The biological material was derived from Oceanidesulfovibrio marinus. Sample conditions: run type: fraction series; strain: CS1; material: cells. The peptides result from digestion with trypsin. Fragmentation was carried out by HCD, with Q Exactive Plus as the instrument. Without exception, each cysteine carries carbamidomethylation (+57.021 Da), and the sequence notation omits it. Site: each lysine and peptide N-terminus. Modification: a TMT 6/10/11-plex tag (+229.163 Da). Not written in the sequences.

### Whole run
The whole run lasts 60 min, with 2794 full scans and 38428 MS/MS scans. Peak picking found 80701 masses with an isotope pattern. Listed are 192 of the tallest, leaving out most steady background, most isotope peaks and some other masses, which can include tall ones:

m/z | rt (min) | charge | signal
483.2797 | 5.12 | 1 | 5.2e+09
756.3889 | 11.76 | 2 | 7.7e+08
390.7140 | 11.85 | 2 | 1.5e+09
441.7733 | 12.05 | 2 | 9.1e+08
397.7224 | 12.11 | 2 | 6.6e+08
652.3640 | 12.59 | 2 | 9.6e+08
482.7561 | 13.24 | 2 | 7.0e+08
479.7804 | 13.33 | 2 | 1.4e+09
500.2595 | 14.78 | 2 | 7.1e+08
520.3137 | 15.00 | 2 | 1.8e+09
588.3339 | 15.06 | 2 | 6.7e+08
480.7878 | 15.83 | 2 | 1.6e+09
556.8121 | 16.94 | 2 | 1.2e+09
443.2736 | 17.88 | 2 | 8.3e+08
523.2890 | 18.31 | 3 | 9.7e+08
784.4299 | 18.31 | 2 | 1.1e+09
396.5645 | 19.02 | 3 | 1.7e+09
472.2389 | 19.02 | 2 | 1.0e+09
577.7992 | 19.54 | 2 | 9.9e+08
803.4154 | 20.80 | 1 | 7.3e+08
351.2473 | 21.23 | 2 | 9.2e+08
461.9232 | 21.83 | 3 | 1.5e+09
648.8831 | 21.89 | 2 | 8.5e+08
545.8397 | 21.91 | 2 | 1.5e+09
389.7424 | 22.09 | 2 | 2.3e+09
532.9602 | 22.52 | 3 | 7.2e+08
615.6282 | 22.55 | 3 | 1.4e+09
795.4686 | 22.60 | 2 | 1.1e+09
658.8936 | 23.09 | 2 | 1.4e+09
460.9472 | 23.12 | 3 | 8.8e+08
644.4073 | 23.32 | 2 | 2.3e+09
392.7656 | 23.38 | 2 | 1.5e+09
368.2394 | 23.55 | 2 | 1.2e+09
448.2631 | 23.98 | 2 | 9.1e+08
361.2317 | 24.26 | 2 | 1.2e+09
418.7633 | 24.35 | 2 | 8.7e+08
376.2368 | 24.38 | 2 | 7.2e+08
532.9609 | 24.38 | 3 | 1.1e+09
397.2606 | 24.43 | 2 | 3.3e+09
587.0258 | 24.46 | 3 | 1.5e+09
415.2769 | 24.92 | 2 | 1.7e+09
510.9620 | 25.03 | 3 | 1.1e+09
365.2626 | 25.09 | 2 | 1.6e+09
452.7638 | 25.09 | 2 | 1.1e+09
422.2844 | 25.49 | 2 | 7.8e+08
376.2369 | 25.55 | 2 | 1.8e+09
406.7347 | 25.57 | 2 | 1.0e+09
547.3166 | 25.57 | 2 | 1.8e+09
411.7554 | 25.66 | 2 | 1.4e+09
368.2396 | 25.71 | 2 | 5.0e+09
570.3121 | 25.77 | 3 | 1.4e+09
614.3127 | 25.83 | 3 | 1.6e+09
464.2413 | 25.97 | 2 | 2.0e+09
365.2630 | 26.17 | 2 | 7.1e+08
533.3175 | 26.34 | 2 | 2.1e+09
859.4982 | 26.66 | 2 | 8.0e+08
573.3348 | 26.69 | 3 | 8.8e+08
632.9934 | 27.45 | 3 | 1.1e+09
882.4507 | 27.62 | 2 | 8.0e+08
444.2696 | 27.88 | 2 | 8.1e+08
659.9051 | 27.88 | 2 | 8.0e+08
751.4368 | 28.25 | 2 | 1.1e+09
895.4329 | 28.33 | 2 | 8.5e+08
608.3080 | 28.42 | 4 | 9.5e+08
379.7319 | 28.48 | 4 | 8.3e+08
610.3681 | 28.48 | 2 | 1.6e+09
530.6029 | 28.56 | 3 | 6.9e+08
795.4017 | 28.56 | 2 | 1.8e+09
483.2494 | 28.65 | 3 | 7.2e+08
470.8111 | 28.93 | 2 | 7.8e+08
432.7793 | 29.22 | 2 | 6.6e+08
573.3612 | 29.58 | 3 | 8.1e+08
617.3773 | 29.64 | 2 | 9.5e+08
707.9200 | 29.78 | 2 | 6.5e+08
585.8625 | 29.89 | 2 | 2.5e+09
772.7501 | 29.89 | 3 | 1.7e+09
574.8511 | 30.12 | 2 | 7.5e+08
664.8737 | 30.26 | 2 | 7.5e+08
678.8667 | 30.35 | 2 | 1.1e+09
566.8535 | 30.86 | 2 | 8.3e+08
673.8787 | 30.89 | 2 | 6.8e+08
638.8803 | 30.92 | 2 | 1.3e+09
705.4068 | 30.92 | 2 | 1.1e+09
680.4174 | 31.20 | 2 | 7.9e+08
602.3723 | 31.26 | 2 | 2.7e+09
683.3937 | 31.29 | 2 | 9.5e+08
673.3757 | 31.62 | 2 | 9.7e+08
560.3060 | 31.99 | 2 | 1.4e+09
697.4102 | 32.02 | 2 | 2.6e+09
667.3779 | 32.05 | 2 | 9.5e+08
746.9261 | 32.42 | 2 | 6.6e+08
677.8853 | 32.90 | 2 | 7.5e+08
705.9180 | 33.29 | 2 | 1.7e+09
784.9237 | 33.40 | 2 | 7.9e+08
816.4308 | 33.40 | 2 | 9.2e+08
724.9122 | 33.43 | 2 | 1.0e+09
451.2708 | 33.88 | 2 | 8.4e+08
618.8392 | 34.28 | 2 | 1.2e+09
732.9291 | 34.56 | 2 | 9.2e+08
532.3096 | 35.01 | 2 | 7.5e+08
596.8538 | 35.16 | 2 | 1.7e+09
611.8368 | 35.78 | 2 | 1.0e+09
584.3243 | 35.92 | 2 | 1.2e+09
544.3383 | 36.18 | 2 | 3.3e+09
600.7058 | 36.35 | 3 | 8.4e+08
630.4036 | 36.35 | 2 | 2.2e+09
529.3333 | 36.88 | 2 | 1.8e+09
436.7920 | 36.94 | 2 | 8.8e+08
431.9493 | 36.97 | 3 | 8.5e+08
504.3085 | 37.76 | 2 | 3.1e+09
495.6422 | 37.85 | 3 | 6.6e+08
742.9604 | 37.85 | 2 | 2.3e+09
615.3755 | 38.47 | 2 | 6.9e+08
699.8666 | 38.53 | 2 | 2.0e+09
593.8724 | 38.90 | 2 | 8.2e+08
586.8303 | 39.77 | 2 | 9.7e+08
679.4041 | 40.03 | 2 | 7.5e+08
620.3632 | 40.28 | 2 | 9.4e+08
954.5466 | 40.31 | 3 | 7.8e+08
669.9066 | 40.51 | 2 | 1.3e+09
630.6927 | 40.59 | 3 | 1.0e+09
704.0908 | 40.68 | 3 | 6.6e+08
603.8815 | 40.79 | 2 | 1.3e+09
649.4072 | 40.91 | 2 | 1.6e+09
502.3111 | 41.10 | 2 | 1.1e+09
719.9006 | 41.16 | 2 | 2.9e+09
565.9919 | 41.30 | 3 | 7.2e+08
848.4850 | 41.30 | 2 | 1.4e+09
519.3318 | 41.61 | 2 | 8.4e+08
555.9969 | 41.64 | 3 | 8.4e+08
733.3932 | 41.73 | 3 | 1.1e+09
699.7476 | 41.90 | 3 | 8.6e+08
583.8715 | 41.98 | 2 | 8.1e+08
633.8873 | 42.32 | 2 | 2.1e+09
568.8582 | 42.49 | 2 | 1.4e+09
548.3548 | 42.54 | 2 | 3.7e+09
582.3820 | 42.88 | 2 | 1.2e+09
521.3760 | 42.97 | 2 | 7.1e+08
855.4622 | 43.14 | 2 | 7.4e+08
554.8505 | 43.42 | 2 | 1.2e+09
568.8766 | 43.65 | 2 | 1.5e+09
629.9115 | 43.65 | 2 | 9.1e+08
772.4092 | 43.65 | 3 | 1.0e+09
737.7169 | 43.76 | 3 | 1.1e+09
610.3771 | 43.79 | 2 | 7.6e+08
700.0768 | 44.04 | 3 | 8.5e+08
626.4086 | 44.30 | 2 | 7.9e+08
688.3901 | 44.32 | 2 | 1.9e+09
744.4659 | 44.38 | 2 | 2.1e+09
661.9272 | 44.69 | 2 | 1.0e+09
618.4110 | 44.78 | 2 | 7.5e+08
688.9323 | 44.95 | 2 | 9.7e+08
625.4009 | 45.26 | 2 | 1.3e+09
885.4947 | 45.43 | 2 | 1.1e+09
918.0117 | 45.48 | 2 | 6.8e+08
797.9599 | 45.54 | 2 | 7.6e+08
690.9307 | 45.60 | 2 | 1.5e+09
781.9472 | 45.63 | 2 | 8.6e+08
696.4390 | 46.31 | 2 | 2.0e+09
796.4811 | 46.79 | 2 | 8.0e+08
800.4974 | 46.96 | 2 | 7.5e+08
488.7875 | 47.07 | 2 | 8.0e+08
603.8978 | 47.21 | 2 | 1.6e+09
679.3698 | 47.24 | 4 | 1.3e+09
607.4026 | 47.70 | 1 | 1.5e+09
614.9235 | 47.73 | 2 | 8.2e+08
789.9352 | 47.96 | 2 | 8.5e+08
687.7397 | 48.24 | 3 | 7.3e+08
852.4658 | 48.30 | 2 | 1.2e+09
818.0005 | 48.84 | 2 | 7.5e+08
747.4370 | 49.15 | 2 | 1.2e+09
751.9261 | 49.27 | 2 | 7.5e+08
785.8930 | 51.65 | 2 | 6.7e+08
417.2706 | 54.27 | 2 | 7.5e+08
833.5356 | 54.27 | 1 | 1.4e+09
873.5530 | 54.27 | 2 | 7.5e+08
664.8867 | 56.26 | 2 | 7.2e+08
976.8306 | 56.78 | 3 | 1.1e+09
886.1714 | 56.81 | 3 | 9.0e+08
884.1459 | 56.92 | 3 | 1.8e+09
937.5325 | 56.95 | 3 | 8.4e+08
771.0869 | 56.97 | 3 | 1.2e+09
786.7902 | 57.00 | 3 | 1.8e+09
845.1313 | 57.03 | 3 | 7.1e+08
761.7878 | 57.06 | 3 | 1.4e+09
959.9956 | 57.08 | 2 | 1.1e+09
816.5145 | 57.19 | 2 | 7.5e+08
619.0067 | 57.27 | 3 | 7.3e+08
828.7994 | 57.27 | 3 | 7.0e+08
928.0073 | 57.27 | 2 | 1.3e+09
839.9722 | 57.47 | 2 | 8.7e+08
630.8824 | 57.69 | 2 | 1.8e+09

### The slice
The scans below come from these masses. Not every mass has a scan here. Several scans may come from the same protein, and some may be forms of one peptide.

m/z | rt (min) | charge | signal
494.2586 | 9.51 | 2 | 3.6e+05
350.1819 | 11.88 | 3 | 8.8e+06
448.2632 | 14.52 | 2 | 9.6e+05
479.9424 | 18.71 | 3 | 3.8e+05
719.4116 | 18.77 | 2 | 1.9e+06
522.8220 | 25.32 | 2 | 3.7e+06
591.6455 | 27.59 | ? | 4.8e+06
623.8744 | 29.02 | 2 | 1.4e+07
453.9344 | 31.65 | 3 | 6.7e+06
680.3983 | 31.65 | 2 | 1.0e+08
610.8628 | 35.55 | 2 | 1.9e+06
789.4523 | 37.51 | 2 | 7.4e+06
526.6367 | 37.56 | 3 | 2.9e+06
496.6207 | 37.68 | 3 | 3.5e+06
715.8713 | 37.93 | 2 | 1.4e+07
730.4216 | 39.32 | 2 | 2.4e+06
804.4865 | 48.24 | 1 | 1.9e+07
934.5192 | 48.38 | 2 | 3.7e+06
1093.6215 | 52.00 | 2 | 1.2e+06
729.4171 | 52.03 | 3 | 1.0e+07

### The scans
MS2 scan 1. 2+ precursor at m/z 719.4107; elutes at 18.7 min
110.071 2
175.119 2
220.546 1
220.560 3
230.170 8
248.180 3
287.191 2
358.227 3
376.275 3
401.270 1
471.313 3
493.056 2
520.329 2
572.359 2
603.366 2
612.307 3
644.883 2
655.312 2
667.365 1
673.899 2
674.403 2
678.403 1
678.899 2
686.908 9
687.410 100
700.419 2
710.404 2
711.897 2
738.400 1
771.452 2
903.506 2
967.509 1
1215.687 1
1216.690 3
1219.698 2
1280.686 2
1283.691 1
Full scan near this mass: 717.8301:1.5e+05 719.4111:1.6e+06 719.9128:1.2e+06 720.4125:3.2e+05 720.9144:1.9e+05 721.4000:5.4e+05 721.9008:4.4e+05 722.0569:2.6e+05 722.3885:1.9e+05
Proposed sequence: GALTQAM(+15.99)GSK [fairly confident, 90%]
Fragment assignments: 376.275: y1, 520.329: y3, 667.365: y4, 738.400: y5, 967.509: y7, 287.191: b1, 358.227: b2, 471.313: b3, 572.359: b4, 700.419: b5, 771.452: b6, 603.366: y4-CH4SO, 674.403: y5-CH4SO, 903.506: y7-CH4SO, 687.410: precursor-CH4SO 2+, 710.404: precursor-H2O 2+, 230.170: whole tag

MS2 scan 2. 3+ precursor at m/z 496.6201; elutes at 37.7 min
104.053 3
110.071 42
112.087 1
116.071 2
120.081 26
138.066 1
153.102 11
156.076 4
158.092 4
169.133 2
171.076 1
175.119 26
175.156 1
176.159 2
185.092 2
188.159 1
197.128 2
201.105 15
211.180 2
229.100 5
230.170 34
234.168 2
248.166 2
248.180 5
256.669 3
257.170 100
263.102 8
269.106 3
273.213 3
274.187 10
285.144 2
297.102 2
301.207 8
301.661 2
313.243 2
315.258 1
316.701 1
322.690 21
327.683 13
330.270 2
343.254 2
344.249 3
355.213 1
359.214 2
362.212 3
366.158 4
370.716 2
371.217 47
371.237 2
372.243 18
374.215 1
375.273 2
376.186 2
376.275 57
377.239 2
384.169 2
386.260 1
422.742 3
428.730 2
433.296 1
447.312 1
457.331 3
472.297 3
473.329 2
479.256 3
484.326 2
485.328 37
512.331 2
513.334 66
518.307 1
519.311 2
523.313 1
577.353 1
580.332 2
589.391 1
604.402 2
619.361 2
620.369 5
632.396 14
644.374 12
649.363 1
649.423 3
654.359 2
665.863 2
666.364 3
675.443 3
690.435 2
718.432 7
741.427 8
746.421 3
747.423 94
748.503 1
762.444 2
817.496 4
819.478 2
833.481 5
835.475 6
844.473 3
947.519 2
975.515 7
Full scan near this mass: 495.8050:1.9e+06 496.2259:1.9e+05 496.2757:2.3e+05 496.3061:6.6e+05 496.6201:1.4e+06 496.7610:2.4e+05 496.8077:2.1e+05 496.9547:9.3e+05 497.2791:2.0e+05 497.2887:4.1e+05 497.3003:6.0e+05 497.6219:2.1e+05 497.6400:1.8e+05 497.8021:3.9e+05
Proposed sequence: AALFDPMHK [confident, 99%]
Fragment assignments: 376.275: y1, 513.334: y2, 257.170: y2 2+, 644.374: y3, 322.690: y3 2+, 741.427: y4, 371.217: y4 2+, 428.730: y5 2+, 301.207: b1, 372.243: b2, 485.328: b3, 632.396: b4, 747.423: b5, 844.473: b6, 975.515: b7, 273.213: a1, 344.249: a2, 457.331: a3, 604.402: a4, 947.519: a7, 201.105: internal-PM-CO, 229.100: internal-PM, 263.102: internal-FD, 269.106: internal-MH, 366.158: internal-PMH, 376.186: internal-LFD, 104.053: M immonium, 110.071: H immonium, 120.081: F immonium, 230.170: whole tag

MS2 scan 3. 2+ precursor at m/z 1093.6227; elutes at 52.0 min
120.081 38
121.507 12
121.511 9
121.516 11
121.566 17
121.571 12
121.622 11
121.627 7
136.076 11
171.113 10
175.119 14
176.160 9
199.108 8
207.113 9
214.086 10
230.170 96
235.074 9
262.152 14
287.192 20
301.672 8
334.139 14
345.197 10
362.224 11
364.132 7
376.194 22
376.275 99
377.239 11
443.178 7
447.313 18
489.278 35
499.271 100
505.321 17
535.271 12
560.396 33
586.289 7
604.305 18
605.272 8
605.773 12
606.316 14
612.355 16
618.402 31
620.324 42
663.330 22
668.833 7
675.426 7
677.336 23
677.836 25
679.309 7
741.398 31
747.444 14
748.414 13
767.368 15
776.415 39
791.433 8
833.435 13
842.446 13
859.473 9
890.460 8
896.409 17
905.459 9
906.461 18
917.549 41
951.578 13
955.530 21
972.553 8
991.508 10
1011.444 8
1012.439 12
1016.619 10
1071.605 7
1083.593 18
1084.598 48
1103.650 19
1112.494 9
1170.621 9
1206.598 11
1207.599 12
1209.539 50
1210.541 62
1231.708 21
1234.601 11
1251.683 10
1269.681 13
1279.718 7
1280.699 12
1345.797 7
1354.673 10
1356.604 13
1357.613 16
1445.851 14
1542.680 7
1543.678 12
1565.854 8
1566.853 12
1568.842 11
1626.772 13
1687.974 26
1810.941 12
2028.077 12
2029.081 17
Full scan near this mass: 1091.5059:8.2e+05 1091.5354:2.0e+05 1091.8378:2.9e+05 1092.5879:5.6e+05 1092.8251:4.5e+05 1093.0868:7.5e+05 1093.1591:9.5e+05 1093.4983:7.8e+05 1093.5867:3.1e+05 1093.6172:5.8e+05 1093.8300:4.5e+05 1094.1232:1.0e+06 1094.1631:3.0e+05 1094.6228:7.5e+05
Proposed sequence: GPDLETIQSVGLELEK [confident, 99%]
Fragment assignments: 376.275: y1, 505.321: y2, 618.402: y3, 747.444: y4, 917.549: y6, 1016.619: y7, 1103.650: y8, 1231.708: y9, 1445.851: y11, 1687.974: y13, 287.192: b1, 499.271: b3, 612.355: b4, 741.398: b5, 842.446: b6, 955.530: b7, 1083.593: b8, 1170.621: b9, 1269.681: b10, 1568.842: b13, 1251.683: b10-H2O, 230.170: whole tag

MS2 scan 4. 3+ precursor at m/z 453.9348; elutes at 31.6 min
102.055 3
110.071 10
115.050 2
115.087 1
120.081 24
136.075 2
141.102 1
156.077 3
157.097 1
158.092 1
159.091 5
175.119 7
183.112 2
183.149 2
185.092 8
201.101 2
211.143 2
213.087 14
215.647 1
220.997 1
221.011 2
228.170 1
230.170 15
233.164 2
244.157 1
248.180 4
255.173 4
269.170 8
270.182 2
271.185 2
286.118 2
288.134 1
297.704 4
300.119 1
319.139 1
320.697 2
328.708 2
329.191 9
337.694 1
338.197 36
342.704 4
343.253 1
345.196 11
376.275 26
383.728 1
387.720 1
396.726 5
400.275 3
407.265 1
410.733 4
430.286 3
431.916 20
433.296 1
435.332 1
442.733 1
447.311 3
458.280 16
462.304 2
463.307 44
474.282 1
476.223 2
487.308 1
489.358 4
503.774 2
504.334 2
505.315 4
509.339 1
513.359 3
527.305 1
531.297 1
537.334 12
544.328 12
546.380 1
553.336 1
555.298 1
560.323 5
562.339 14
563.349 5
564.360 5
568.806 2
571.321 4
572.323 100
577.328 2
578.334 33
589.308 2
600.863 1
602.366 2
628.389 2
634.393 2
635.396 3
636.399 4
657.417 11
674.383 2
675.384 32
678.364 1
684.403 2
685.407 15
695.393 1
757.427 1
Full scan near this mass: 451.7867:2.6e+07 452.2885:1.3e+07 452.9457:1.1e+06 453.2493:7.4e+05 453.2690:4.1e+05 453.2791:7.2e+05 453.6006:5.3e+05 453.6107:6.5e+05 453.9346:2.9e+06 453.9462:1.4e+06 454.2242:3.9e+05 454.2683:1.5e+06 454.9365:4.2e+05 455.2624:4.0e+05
Proposed sequence: DLNIPDSK [confident, 99%]
Fragment assignments: 376.275: y1, 463.307: y2, 578.334: y3, 675.384: y4, 338.197: y4 2+, 345.196: b1, 458.280: b2, 572.323: b3, 685.407: b4, 560.323: y3-H2O, 329.191: y4-H2O 2+, 555.298: b3-NH3, 430.286: a2, 544.328: a3, 657.417: a4, 183.149: internal-IP-CO, 185.092: internal-PD-CO, 211.143: internal-IP, 213.087: internal-PD, 300.119: internal-PDS, 230.170: whole tag

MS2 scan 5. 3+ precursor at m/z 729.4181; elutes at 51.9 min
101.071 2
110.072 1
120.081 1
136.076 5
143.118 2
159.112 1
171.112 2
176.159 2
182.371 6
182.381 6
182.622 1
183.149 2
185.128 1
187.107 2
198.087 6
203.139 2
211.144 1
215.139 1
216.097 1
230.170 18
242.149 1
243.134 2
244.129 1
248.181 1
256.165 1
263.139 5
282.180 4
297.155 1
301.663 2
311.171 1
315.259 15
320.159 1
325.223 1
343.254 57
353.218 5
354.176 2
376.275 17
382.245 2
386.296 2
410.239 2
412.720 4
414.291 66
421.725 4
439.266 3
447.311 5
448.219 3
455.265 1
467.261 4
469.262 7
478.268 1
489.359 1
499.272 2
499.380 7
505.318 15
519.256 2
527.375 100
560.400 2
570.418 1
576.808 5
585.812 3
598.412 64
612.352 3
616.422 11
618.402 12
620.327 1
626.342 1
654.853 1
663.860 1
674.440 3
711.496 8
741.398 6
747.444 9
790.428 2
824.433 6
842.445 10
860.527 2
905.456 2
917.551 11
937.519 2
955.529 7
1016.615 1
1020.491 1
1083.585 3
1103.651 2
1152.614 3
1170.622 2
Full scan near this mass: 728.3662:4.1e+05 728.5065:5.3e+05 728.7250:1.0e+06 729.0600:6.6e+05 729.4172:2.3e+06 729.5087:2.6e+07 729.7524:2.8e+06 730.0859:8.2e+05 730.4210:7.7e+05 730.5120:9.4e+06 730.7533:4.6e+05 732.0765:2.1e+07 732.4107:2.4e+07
The same neutral mass as scan 3, in a different charge state and at about the same time. Recurring here: scan 3's b9, y1, y2, y3, y4, y6, y7 and y8.
Proposed sequence: GPDLETIQSVGLELEK [confident, 99%]
Fragment assignments: 376.275: y1, 505.318: y2, 618.402: y3, 747.444: y4, 860.527: y5, 917.551: y6, 1016.615: y7, 1103.651: y8, 499.272: b3, 612.352: b4, 741.398: b5, 842.445: b6, 955.529: b7, 1083.585: b8, 1170.622: b9, 824.433: b6-H2O, 937.519: b7-H2O, 1152.614: b9-H2O, 101.071: Q immonium, 230.170: whole tag

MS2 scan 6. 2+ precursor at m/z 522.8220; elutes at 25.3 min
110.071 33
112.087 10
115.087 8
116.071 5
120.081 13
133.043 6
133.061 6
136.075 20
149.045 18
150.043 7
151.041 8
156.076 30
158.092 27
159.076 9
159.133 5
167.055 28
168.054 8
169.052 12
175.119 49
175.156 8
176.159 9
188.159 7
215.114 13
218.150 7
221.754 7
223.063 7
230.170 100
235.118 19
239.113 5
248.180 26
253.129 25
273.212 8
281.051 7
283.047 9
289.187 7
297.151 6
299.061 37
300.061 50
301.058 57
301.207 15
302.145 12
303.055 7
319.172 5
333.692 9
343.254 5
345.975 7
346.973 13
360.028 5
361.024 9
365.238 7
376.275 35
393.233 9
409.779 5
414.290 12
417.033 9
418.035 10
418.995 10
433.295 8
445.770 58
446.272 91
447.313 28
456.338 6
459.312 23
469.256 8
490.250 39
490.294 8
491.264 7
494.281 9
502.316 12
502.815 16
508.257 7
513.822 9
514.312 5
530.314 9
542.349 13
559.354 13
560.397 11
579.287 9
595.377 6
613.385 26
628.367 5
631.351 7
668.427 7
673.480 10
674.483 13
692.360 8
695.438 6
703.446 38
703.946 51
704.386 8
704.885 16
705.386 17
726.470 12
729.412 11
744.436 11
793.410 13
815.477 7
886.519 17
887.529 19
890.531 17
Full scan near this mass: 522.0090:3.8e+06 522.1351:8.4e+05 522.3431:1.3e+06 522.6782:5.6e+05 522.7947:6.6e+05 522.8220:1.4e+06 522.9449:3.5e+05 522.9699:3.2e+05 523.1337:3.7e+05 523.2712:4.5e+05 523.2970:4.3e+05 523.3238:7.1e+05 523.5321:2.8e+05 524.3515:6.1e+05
Proposed sequence: ALQALSGR [fairly confident, 90%]
Fragment assignments: 175.119: y1, 319.172: y3, 631.351: y6, 744.436: y7, 301.207: b1, 414.290: b2, 542.349: b3, 613.385: b4, 726.470: b5, 158.092: y1-NH3, 215.114: y2-NH3, 302.145: y3-NH3, 595.377: b4-H2O, 273.212: a1, 514.312: precursor-NH3 2+, 112.087: R-NH3 immonium, 230.170: whole tag

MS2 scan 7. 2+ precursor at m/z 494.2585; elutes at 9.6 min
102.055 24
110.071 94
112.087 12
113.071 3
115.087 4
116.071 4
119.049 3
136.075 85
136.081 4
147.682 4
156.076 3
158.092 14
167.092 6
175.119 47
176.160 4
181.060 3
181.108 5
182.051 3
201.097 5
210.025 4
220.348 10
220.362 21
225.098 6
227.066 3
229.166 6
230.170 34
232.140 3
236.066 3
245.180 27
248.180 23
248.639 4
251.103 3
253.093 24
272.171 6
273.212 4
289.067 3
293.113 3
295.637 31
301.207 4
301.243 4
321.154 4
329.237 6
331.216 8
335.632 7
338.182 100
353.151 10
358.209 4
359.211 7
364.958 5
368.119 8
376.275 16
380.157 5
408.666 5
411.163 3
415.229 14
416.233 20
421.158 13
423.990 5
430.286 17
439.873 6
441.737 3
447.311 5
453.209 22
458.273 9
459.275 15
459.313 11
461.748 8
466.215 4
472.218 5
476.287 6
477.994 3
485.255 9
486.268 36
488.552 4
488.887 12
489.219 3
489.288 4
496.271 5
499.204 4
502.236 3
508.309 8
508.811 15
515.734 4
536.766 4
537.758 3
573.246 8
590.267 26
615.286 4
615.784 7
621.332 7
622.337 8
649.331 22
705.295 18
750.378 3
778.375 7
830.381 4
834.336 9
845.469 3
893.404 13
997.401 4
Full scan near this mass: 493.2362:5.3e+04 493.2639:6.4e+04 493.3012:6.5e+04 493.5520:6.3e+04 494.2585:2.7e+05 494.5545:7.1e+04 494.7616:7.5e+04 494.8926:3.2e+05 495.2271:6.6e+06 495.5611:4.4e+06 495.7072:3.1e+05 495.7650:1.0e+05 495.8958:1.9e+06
Proposed sequence: unassigned
A peptide near this m/z would explain some peaks: EGAYEDHDYR/3 at m/z 495.23, with 175.119: y1, 338.182: y2, 416.233: b2, 453.209: y3, 590.267: y4, 705.295: y5, 834.336: y6, 997.401: y7

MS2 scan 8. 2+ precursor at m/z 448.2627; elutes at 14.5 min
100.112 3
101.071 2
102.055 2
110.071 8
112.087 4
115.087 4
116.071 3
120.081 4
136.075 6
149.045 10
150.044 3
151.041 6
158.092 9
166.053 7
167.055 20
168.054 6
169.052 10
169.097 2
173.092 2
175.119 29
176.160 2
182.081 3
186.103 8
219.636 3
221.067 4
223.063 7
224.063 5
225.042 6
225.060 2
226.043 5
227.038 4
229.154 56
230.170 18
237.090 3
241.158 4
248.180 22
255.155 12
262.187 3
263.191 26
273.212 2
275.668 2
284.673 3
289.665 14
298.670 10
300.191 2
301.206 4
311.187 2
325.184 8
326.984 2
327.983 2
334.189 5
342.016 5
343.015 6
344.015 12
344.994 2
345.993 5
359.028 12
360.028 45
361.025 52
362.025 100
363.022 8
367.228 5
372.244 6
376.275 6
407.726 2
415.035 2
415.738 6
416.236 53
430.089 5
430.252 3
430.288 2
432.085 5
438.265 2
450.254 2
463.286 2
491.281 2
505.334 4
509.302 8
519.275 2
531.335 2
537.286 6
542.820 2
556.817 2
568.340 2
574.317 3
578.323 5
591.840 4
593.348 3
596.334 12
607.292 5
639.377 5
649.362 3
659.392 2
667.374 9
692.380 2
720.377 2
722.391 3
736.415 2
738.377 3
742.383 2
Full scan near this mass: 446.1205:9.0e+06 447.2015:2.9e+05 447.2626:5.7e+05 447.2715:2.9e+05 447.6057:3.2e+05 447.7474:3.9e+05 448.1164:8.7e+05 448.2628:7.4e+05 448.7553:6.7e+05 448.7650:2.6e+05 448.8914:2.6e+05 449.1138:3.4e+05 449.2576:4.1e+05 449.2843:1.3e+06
Proposed sequence: AAHSAPL [fairly confident, 95%]
Fragment assignments: 229.154: y2, 300.191: y3, 301.206: b1, 372.244: b2, 509.302: b3, 596.334: b4, 298.670: b4 2+, 667.374: b5, 334.189: b5 2+, 578.323: b4-H2O, 289.665: b4-H2O 2+, 649.362: b5-H2O, 325.184: b5-H2O 2+, 273.212: a1, 568.340: a4, 639.377: a5, 110.071: H immonium, 230.170: whole tag

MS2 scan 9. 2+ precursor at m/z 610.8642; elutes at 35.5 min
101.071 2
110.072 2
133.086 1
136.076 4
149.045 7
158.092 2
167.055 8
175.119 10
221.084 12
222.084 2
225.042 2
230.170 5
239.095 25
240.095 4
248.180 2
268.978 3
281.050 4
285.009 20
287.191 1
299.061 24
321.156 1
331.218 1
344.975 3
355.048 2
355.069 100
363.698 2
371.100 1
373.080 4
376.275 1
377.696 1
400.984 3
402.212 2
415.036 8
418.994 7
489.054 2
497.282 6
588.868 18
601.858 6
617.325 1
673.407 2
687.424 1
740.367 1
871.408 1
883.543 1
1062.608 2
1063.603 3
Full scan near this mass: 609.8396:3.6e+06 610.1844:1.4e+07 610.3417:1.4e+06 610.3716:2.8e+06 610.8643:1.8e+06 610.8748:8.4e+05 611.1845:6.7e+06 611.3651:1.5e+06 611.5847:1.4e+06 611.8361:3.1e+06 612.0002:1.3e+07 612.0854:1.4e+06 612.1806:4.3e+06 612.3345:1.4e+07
Proposed sequence: GVSLSPLYR [fairly confident, 90%]
Fragment assignments: 175.119: y1, 287.191: b1, 673.407: b5, 883.543: b7, 158.092: y1-NH3, 321.156: y2-NH3, 601.858: precursor-H2O 2+, 136.076: Y immonium, 230.170: whole tag

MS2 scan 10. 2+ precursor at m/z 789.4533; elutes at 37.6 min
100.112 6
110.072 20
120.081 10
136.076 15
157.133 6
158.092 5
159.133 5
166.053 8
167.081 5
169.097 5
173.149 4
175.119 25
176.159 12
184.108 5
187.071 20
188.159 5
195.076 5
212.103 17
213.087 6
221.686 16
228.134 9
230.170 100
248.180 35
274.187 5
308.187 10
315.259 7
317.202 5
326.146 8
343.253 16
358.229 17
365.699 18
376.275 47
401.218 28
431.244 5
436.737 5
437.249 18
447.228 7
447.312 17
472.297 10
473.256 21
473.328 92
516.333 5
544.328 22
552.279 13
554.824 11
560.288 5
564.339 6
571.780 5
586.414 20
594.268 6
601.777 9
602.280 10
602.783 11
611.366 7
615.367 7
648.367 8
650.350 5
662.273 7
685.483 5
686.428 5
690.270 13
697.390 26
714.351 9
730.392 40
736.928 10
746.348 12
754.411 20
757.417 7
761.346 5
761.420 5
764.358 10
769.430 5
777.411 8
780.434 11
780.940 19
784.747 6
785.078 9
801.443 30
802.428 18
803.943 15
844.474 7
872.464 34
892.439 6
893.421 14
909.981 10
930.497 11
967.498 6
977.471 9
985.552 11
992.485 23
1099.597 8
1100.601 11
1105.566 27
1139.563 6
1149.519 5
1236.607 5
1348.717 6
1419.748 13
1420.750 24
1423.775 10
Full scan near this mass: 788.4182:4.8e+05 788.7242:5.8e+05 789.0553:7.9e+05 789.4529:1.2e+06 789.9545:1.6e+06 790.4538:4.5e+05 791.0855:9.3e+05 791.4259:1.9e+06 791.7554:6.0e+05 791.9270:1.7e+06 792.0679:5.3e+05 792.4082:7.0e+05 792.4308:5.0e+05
Proposed sequence: QDSGEFVLPK [confident, 99%]
Fragment assignments: 376.275: y1, 473.328: y2, 586.414: y3, 685.483: y4, 358.229: b1, 473.256: b2, 560.288: b3, 746.348: b5, 893.421: b6, 992.485: b7, 1105.566: b8, 472.297: y6-H2O 2+, 544.328: y8-H2O 2+, 780.940: precursor-NH3 2+, 120.081: F immonium, 230.170: whole tag

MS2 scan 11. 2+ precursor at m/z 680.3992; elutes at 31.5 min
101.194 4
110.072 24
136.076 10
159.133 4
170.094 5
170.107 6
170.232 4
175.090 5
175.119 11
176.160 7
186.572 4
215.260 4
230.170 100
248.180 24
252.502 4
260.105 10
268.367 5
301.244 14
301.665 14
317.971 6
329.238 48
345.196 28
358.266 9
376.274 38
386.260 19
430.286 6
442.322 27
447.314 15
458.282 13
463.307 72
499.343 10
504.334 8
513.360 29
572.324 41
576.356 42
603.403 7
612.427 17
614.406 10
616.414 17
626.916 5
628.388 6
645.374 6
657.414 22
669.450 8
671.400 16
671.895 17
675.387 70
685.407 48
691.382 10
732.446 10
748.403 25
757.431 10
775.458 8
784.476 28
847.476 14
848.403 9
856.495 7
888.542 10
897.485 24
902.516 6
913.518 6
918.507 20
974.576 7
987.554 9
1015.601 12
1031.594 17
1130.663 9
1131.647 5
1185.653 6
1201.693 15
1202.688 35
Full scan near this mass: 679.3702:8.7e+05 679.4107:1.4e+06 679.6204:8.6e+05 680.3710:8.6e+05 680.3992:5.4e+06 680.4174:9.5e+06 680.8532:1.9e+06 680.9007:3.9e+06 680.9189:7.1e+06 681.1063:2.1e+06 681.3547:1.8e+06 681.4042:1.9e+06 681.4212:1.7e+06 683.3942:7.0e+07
The same neutral mass as scan 4, in a different charge state and at about the same time. Recurring here: scan 4's b1, b2, b3, b4, y1, y2 and y4.
Proposed sequence: DLNIPDSK [confident, 99%]
Fragment assignments: 376.274: y1, 463.307: y2, 675.387: y4, 902.516: y6, 1015.601: y7, 345.196: b1, 458.282: b2, 572.324: b3, 685.407: b4, 897.485: b6, 358.266: y1-H2O, 430.286: a2, 657.414: a4, 671.400: precursor-H2O 2+, 671.895: precursor-NH3 2+, 230.170: whole tag
Probable second peptide in the scan: GVLEEVQK/2 at m/z 680.42, with 386.260: b2, 499.343: b3, 504.334: y2, 603.403: y3, 628.388: b4, 732.446: y4, 757.431: b5, 856.495: b6, 974.576: y6

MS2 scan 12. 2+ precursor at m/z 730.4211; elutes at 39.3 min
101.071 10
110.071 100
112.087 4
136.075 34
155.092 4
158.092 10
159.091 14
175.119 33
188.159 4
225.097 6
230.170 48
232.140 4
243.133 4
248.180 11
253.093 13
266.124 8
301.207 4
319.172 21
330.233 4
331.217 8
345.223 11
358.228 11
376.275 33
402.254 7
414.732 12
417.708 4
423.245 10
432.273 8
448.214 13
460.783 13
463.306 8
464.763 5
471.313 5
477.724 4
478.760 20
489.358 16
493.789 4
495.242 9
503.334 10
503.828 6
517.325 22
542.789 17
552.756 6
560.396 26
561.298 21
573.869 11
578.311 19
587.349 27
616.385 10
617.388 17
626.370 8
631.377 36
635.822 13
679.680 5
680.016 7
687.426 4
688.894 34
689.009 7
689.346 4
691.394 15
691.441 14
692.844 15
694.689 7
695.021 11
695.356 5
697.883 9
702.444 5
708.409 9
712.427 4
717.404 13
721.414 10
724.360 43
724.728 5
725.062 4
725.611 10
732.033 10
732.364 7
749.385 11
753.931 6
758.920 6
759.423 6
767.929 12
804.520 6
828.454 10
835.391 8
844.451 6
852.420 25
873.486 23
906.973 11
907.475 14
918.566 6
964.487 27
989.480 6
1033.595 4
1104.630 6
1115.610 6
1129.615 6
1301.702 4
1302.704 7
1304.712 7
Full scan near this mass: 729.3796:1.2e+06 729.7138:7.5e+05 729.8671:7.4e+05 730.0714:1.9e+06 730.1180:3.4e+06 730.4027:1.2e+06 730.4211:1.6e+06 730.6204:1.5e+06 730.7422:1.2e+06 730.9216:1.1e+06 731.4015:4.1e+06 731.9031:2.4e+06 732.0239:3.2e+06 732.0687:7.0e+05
Proposed sequence: TATLAADLEAVR [leaning, 75%]
Fragment assignments: 175.119: y1, 345.223: y3, 587.349: y5, 844.451: y8, 1129.615: y11, 331.217: b1, 402.254: b2, 616.385: b4, 687.426: b5, 873.486: b7, 1115.610: b9, 158.092: y1-NH3, 721.414: precursor-H2O 2+, 112.087: R-NH3 immonium, 230.170: whole tag

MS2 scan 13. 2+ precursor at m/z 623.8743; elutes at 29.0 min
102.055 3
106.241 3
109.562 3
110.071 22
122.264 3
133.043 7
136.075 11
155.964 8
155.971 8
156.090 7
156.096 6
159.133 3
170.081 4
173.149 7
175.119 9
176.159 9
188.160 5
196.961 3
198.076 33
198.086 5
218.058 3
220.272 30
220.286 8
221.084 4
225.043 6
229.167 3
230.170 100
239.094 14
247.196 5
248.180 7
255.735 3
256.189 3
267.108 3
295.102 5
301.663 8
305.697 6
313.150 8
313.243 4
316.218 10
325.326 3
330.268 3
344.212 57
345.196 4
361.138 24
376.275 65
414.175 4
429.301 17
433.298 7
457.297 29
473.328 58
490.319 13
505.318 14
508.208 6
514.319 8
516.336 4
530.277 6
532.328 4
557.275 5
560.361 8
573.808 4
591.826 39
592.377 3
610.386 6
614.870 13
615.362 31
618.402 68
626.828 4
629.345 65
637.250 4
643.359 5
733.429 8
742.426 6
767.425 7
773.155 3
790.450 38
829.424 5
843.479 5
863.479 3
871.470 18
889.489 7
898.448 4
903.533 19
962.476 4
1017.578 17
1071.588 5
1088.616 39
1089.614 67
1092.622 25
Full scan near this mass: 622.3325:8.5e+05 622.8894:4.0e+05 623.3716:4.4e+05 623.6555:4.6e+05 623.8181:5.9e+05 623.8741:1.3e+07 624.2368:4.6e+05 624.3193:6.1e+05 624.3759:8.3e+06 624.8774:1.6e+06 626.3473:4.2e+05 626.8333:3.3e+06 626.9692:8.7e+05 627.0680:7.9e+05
Proposed sequence: NIGDLEK [confident, 99%]
Fragment assignments: 376.275: y1, 505.318: y2, 618.402: y3, 733.429: y4, 790.450: y5, 903.533: y6, 344.212: b1, 457.297: b2, 514.319: b3, 629.345: b4, 742.426: b5, 871.470: b6, 316.218: a1, 429.301: a2, 843.479: a6, 614.870: precursor-H2O 2+, 615.362: precursor-NH3 2+, 102.055: E immonium, 230.170: whole tag

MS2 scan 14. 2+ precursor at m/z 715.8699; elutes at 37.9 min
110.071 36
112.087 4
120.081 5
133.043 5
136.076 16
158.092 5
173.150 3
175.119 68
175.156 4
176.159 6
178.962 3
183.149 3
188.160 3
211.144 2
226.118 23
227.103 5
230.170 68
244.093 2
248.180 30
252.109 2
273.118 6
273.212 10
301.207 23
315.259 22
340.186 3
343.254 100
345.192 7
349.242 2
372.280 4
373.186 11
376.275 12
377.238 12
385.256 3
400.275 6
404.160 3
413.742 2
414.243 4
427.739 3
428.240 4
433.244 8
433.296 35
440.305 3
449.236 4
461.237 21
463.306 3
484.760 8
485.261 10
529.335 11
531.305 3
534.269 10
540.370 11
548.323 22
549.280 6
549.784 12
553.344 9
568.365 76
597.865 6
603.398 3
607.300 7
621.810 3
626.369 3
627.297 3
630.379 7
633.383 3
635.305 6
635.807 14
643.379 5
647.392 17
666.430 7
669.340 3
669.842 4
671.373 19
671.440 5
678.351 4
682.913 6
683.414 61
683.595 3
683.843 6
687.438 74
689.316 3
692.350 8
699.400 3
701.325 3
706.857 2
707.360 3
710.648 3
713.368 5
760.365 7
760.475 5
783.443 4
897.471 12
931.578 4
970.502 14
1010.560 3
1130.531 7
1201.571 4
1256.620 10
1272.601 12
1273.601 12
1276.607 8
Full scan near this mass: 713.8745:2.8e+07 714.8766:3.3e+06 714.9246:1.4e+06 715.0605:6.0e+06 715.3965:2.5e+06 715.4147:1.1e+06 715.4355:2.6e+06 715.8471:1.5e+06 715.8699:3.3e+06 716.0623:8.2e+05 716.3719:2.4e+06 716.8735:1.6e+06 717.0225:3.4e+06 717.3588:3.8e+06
Proposed sequence: ACPLPELMDR [confident, 99%]
Fragment assignments: 175.119: y1, 534.269: y4, 760.365: y6, 970.502: y8, 1130.531: y9, 301.207: b1, 461.237: b2, 671.373: b4, 897.471: b6, 1010.560: b7, 1256.620: b9, 158.092: y1-NH3, 273.118: y2-NH3, 404.160: y3-NH3, 273.212: a1, 433.244: a2, 643.379: a4, 706.857: precursor-H2O 2+, 707.360: precursor-NH3 2+, 112.087: R-NH3 immonium, 133.043: C(cam) immonium, 230.170: whole tag

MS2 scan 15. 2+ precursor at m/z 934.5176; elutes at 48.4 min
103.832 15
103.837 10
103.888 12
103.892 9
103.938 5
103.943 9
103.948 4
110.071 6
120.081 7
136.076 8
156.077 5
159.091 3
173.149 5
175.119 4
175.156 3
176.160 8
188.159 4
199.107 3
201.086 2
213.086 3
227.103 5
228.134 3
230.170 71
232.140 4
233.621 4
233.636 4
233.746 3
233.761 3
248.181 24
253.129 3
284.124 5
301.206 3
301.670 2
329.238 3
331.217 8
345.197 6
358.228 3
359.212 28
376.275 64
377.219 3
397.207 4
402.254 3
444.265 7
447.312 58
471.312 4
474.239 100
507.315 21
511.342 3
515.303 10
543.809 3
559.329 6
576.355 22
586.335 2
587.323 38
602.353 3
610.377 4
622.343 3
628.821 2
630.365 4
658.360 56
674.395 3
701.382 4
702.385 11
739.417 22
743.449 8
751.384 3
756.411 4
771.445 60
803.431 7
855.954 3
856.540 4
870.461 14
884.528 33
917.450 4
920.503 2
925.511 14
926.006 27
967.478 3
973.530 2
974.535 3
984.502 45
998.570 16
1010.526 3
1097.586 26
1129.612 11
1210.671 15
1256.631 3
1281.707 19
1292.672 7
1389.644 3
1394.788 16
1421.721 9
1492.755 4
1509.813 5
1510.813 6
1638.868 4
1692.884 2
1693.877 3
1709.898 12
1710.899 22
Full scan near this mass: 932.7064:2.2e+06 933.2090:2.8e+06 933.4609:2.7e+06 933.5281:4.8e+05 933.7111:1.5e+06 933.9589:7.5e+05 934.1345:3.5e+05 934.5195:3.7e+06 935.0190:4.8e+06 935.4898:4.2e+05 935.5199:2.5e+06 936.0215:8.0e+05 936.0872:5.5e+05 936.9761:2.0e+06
Proposed sequence: EDIALINMYEAK [confident, 99%]
Fragment assignments: 376.275: y1, 447.312: y2, 576.355: y3, 739.417: y4, 870.461: y5, 984.502: y6, 1097.586: y7, 1210.671: y8, 1281.707: y9, 1394.788: y10, 1509.813: y11, 359.212: b1, 474.239: b2, 587.323: b3, 658.360: b4, 771.445: b5, 884.528: b6, 998.570: b7, 1129.612: b8, 1292.672: b9, 1421.721: b10, 1492.755: b11, 967.478: y6-NH3, 331.217: a1, 559.329: a3, 630.365: a4, 743.449: a5, 925.511: precursor-H2O 2+, 926.006: precursor-NH3 2+, 201.086: internal-EA, 228.134: internal-IN, 136.076: Y immonium, 230.170: whole tag, 1510.813: y11 M+1

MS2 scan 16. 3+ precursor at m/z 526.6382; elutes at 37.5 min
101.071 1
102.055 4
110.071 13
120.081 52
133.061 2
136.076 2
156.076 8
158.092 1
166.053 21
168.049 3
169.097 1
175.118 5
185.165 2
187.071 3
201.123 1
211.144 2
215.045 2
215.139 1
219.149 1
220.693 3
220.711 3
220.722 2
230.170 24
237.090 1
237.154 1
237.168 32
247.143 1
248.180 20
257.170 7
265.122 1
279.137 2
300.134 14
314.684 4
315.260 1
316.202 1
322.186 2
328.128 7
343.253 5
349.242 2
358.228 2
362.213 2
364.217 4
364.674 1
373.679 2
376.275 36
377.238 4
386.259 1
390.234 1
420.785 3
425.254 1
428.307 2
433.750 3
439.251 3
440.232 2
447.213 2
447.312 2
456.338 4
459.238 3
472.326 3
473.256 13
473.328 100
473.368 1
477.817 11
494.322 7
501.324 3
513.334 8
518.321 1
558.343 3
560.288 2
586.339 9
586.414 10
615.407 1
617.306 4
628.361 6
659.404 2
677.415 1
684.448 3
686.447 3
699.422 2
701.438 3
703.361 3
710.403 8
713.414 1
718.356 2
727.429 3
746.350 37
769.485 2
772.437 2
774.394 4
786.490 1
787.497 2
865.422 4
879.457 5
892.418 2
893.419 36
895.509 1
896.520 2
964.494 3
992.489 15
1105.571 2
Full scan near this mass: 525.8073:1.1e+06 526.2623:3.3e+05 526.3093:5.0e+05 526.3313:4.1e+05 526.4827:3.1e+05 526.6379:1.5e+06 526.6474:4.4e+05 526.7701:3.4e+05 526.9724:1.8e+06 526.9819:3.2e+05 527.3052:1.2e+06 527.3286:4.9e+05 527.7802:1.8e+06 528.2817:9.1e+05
Same neutral mass as scan 10, in a different charge state and at about the same time. The peaks in common include scan 10's b3, b5, b6, b7, b8, y1, y2 and y3.
Proposed sequence: QDSGEFVLPK [confident, 99%]
Fragment assignments: 376.275: y1, 473.328: y2, 237.168: y2 2+, 586.414: y3, 358.228: b1, 473.256: b2, 560.288: b3, 617.306: b4, 746.350: b5, 893.419: b6, 992.489: b7, 1105.571: b8, 718.356: a5, 865.422: a6, 964.494: a7, 187.071: internal-GE, 211.144: internal-LP, 219.149: internal-FV-CO, 247.143: internal-FV, 101.071: Q immonium, 102.055: E immonium, 120.081: F immonium, 230.170: whole tag

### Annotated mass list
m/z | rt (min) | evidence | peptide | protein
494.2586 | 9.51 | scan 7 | not assigned | -
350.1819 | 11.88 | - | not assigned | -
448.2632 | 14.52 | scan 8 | AAHSAPL | selB
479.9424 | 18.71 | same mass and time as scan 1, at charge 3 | GALTQAM(+15.99)GSK | selB
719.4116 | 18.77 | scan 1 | GALTQAM(+15.99)GSK | selB
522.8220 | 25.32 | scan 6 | ALQALSGR | selB
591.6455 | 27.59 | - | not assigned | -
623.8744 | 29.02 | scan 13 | NIGDLEK | AcrB/AcrD/AcrF family protein (A0ABX6NJI0)
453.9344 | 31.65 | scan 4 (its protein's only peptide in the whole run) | DLNIPDSK | Zinc finger/thioredoxin putative domain-containing protein (A0A6P1ZGJ0) (rests on one peptide)
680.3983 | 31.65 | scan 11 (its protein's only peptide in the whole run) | DLNIPDSK | Zinc finger/thioredoxin putative domain-containing protein (A0A6P1ZGJ0) (rests on one peptide)
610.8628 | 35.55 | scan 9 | GVSLSPLYR | Uncharacterized protein (A0A6P1ZH59)
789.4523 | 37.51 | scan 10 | QDSGEFVLPK | AcrB/AcrD/AcrF family protein (A0ABX6NJI0)
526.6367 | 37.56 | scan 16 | QDSGEFVLPK | AcrB/AcrD/AcrF family protein (A0ABX6NJI0)
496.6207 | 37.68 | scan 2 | AALFDPMHK | Uncharacterized protein (A0A6P1ZH59)
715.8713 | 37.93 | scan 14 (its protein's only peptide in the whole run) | ACPLPELMDR | rlmN (rests on one peptide)
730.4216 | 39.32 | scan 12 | TATLAADLEAVR (uncertain) | selB, if the peptide is right
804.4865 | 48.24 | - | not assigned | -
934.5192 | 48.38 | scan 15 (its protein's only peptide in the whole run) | EDIALINMYEAK | 6-phosphofructokinase (A0A6P1ZFA1) (rests on one peptide)
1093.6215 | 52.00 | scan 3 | GPDLETIQSVGLELEK | AcrB/AcrD/AcrF family protein (A0ABX6NJI0)
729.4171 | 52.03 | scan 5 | GPDLETIQSVGLELEK | AcrB/AcrD/AcrF family protein (A0ABX6NJI0)

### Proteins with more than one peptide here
- Scans 1, 6 and 8: 3 peptides of Selenocysteine-specific elongation factor (selB, A0A6P1ZIN4). These scans cover residues 2-8, 418-425 and 471-480 of its 639 residues. Scan 12 may belong here too.
- Scans 2 and 9: 2 peptides of Uncharacterized protein (DQK91_07900, A0A6P1ZH59). These scans cover residues 48-56 and 119-127 of its 169 residues.
- Scans 3, 5, 10, 13 and 16: 3 peptides of AcrB/AcrD/AcrF family protein (E8L03_18590, A0ABX6NJI0). These scans cover residues 270-276, 912-927 and 1076-1085 of its 1302 residues.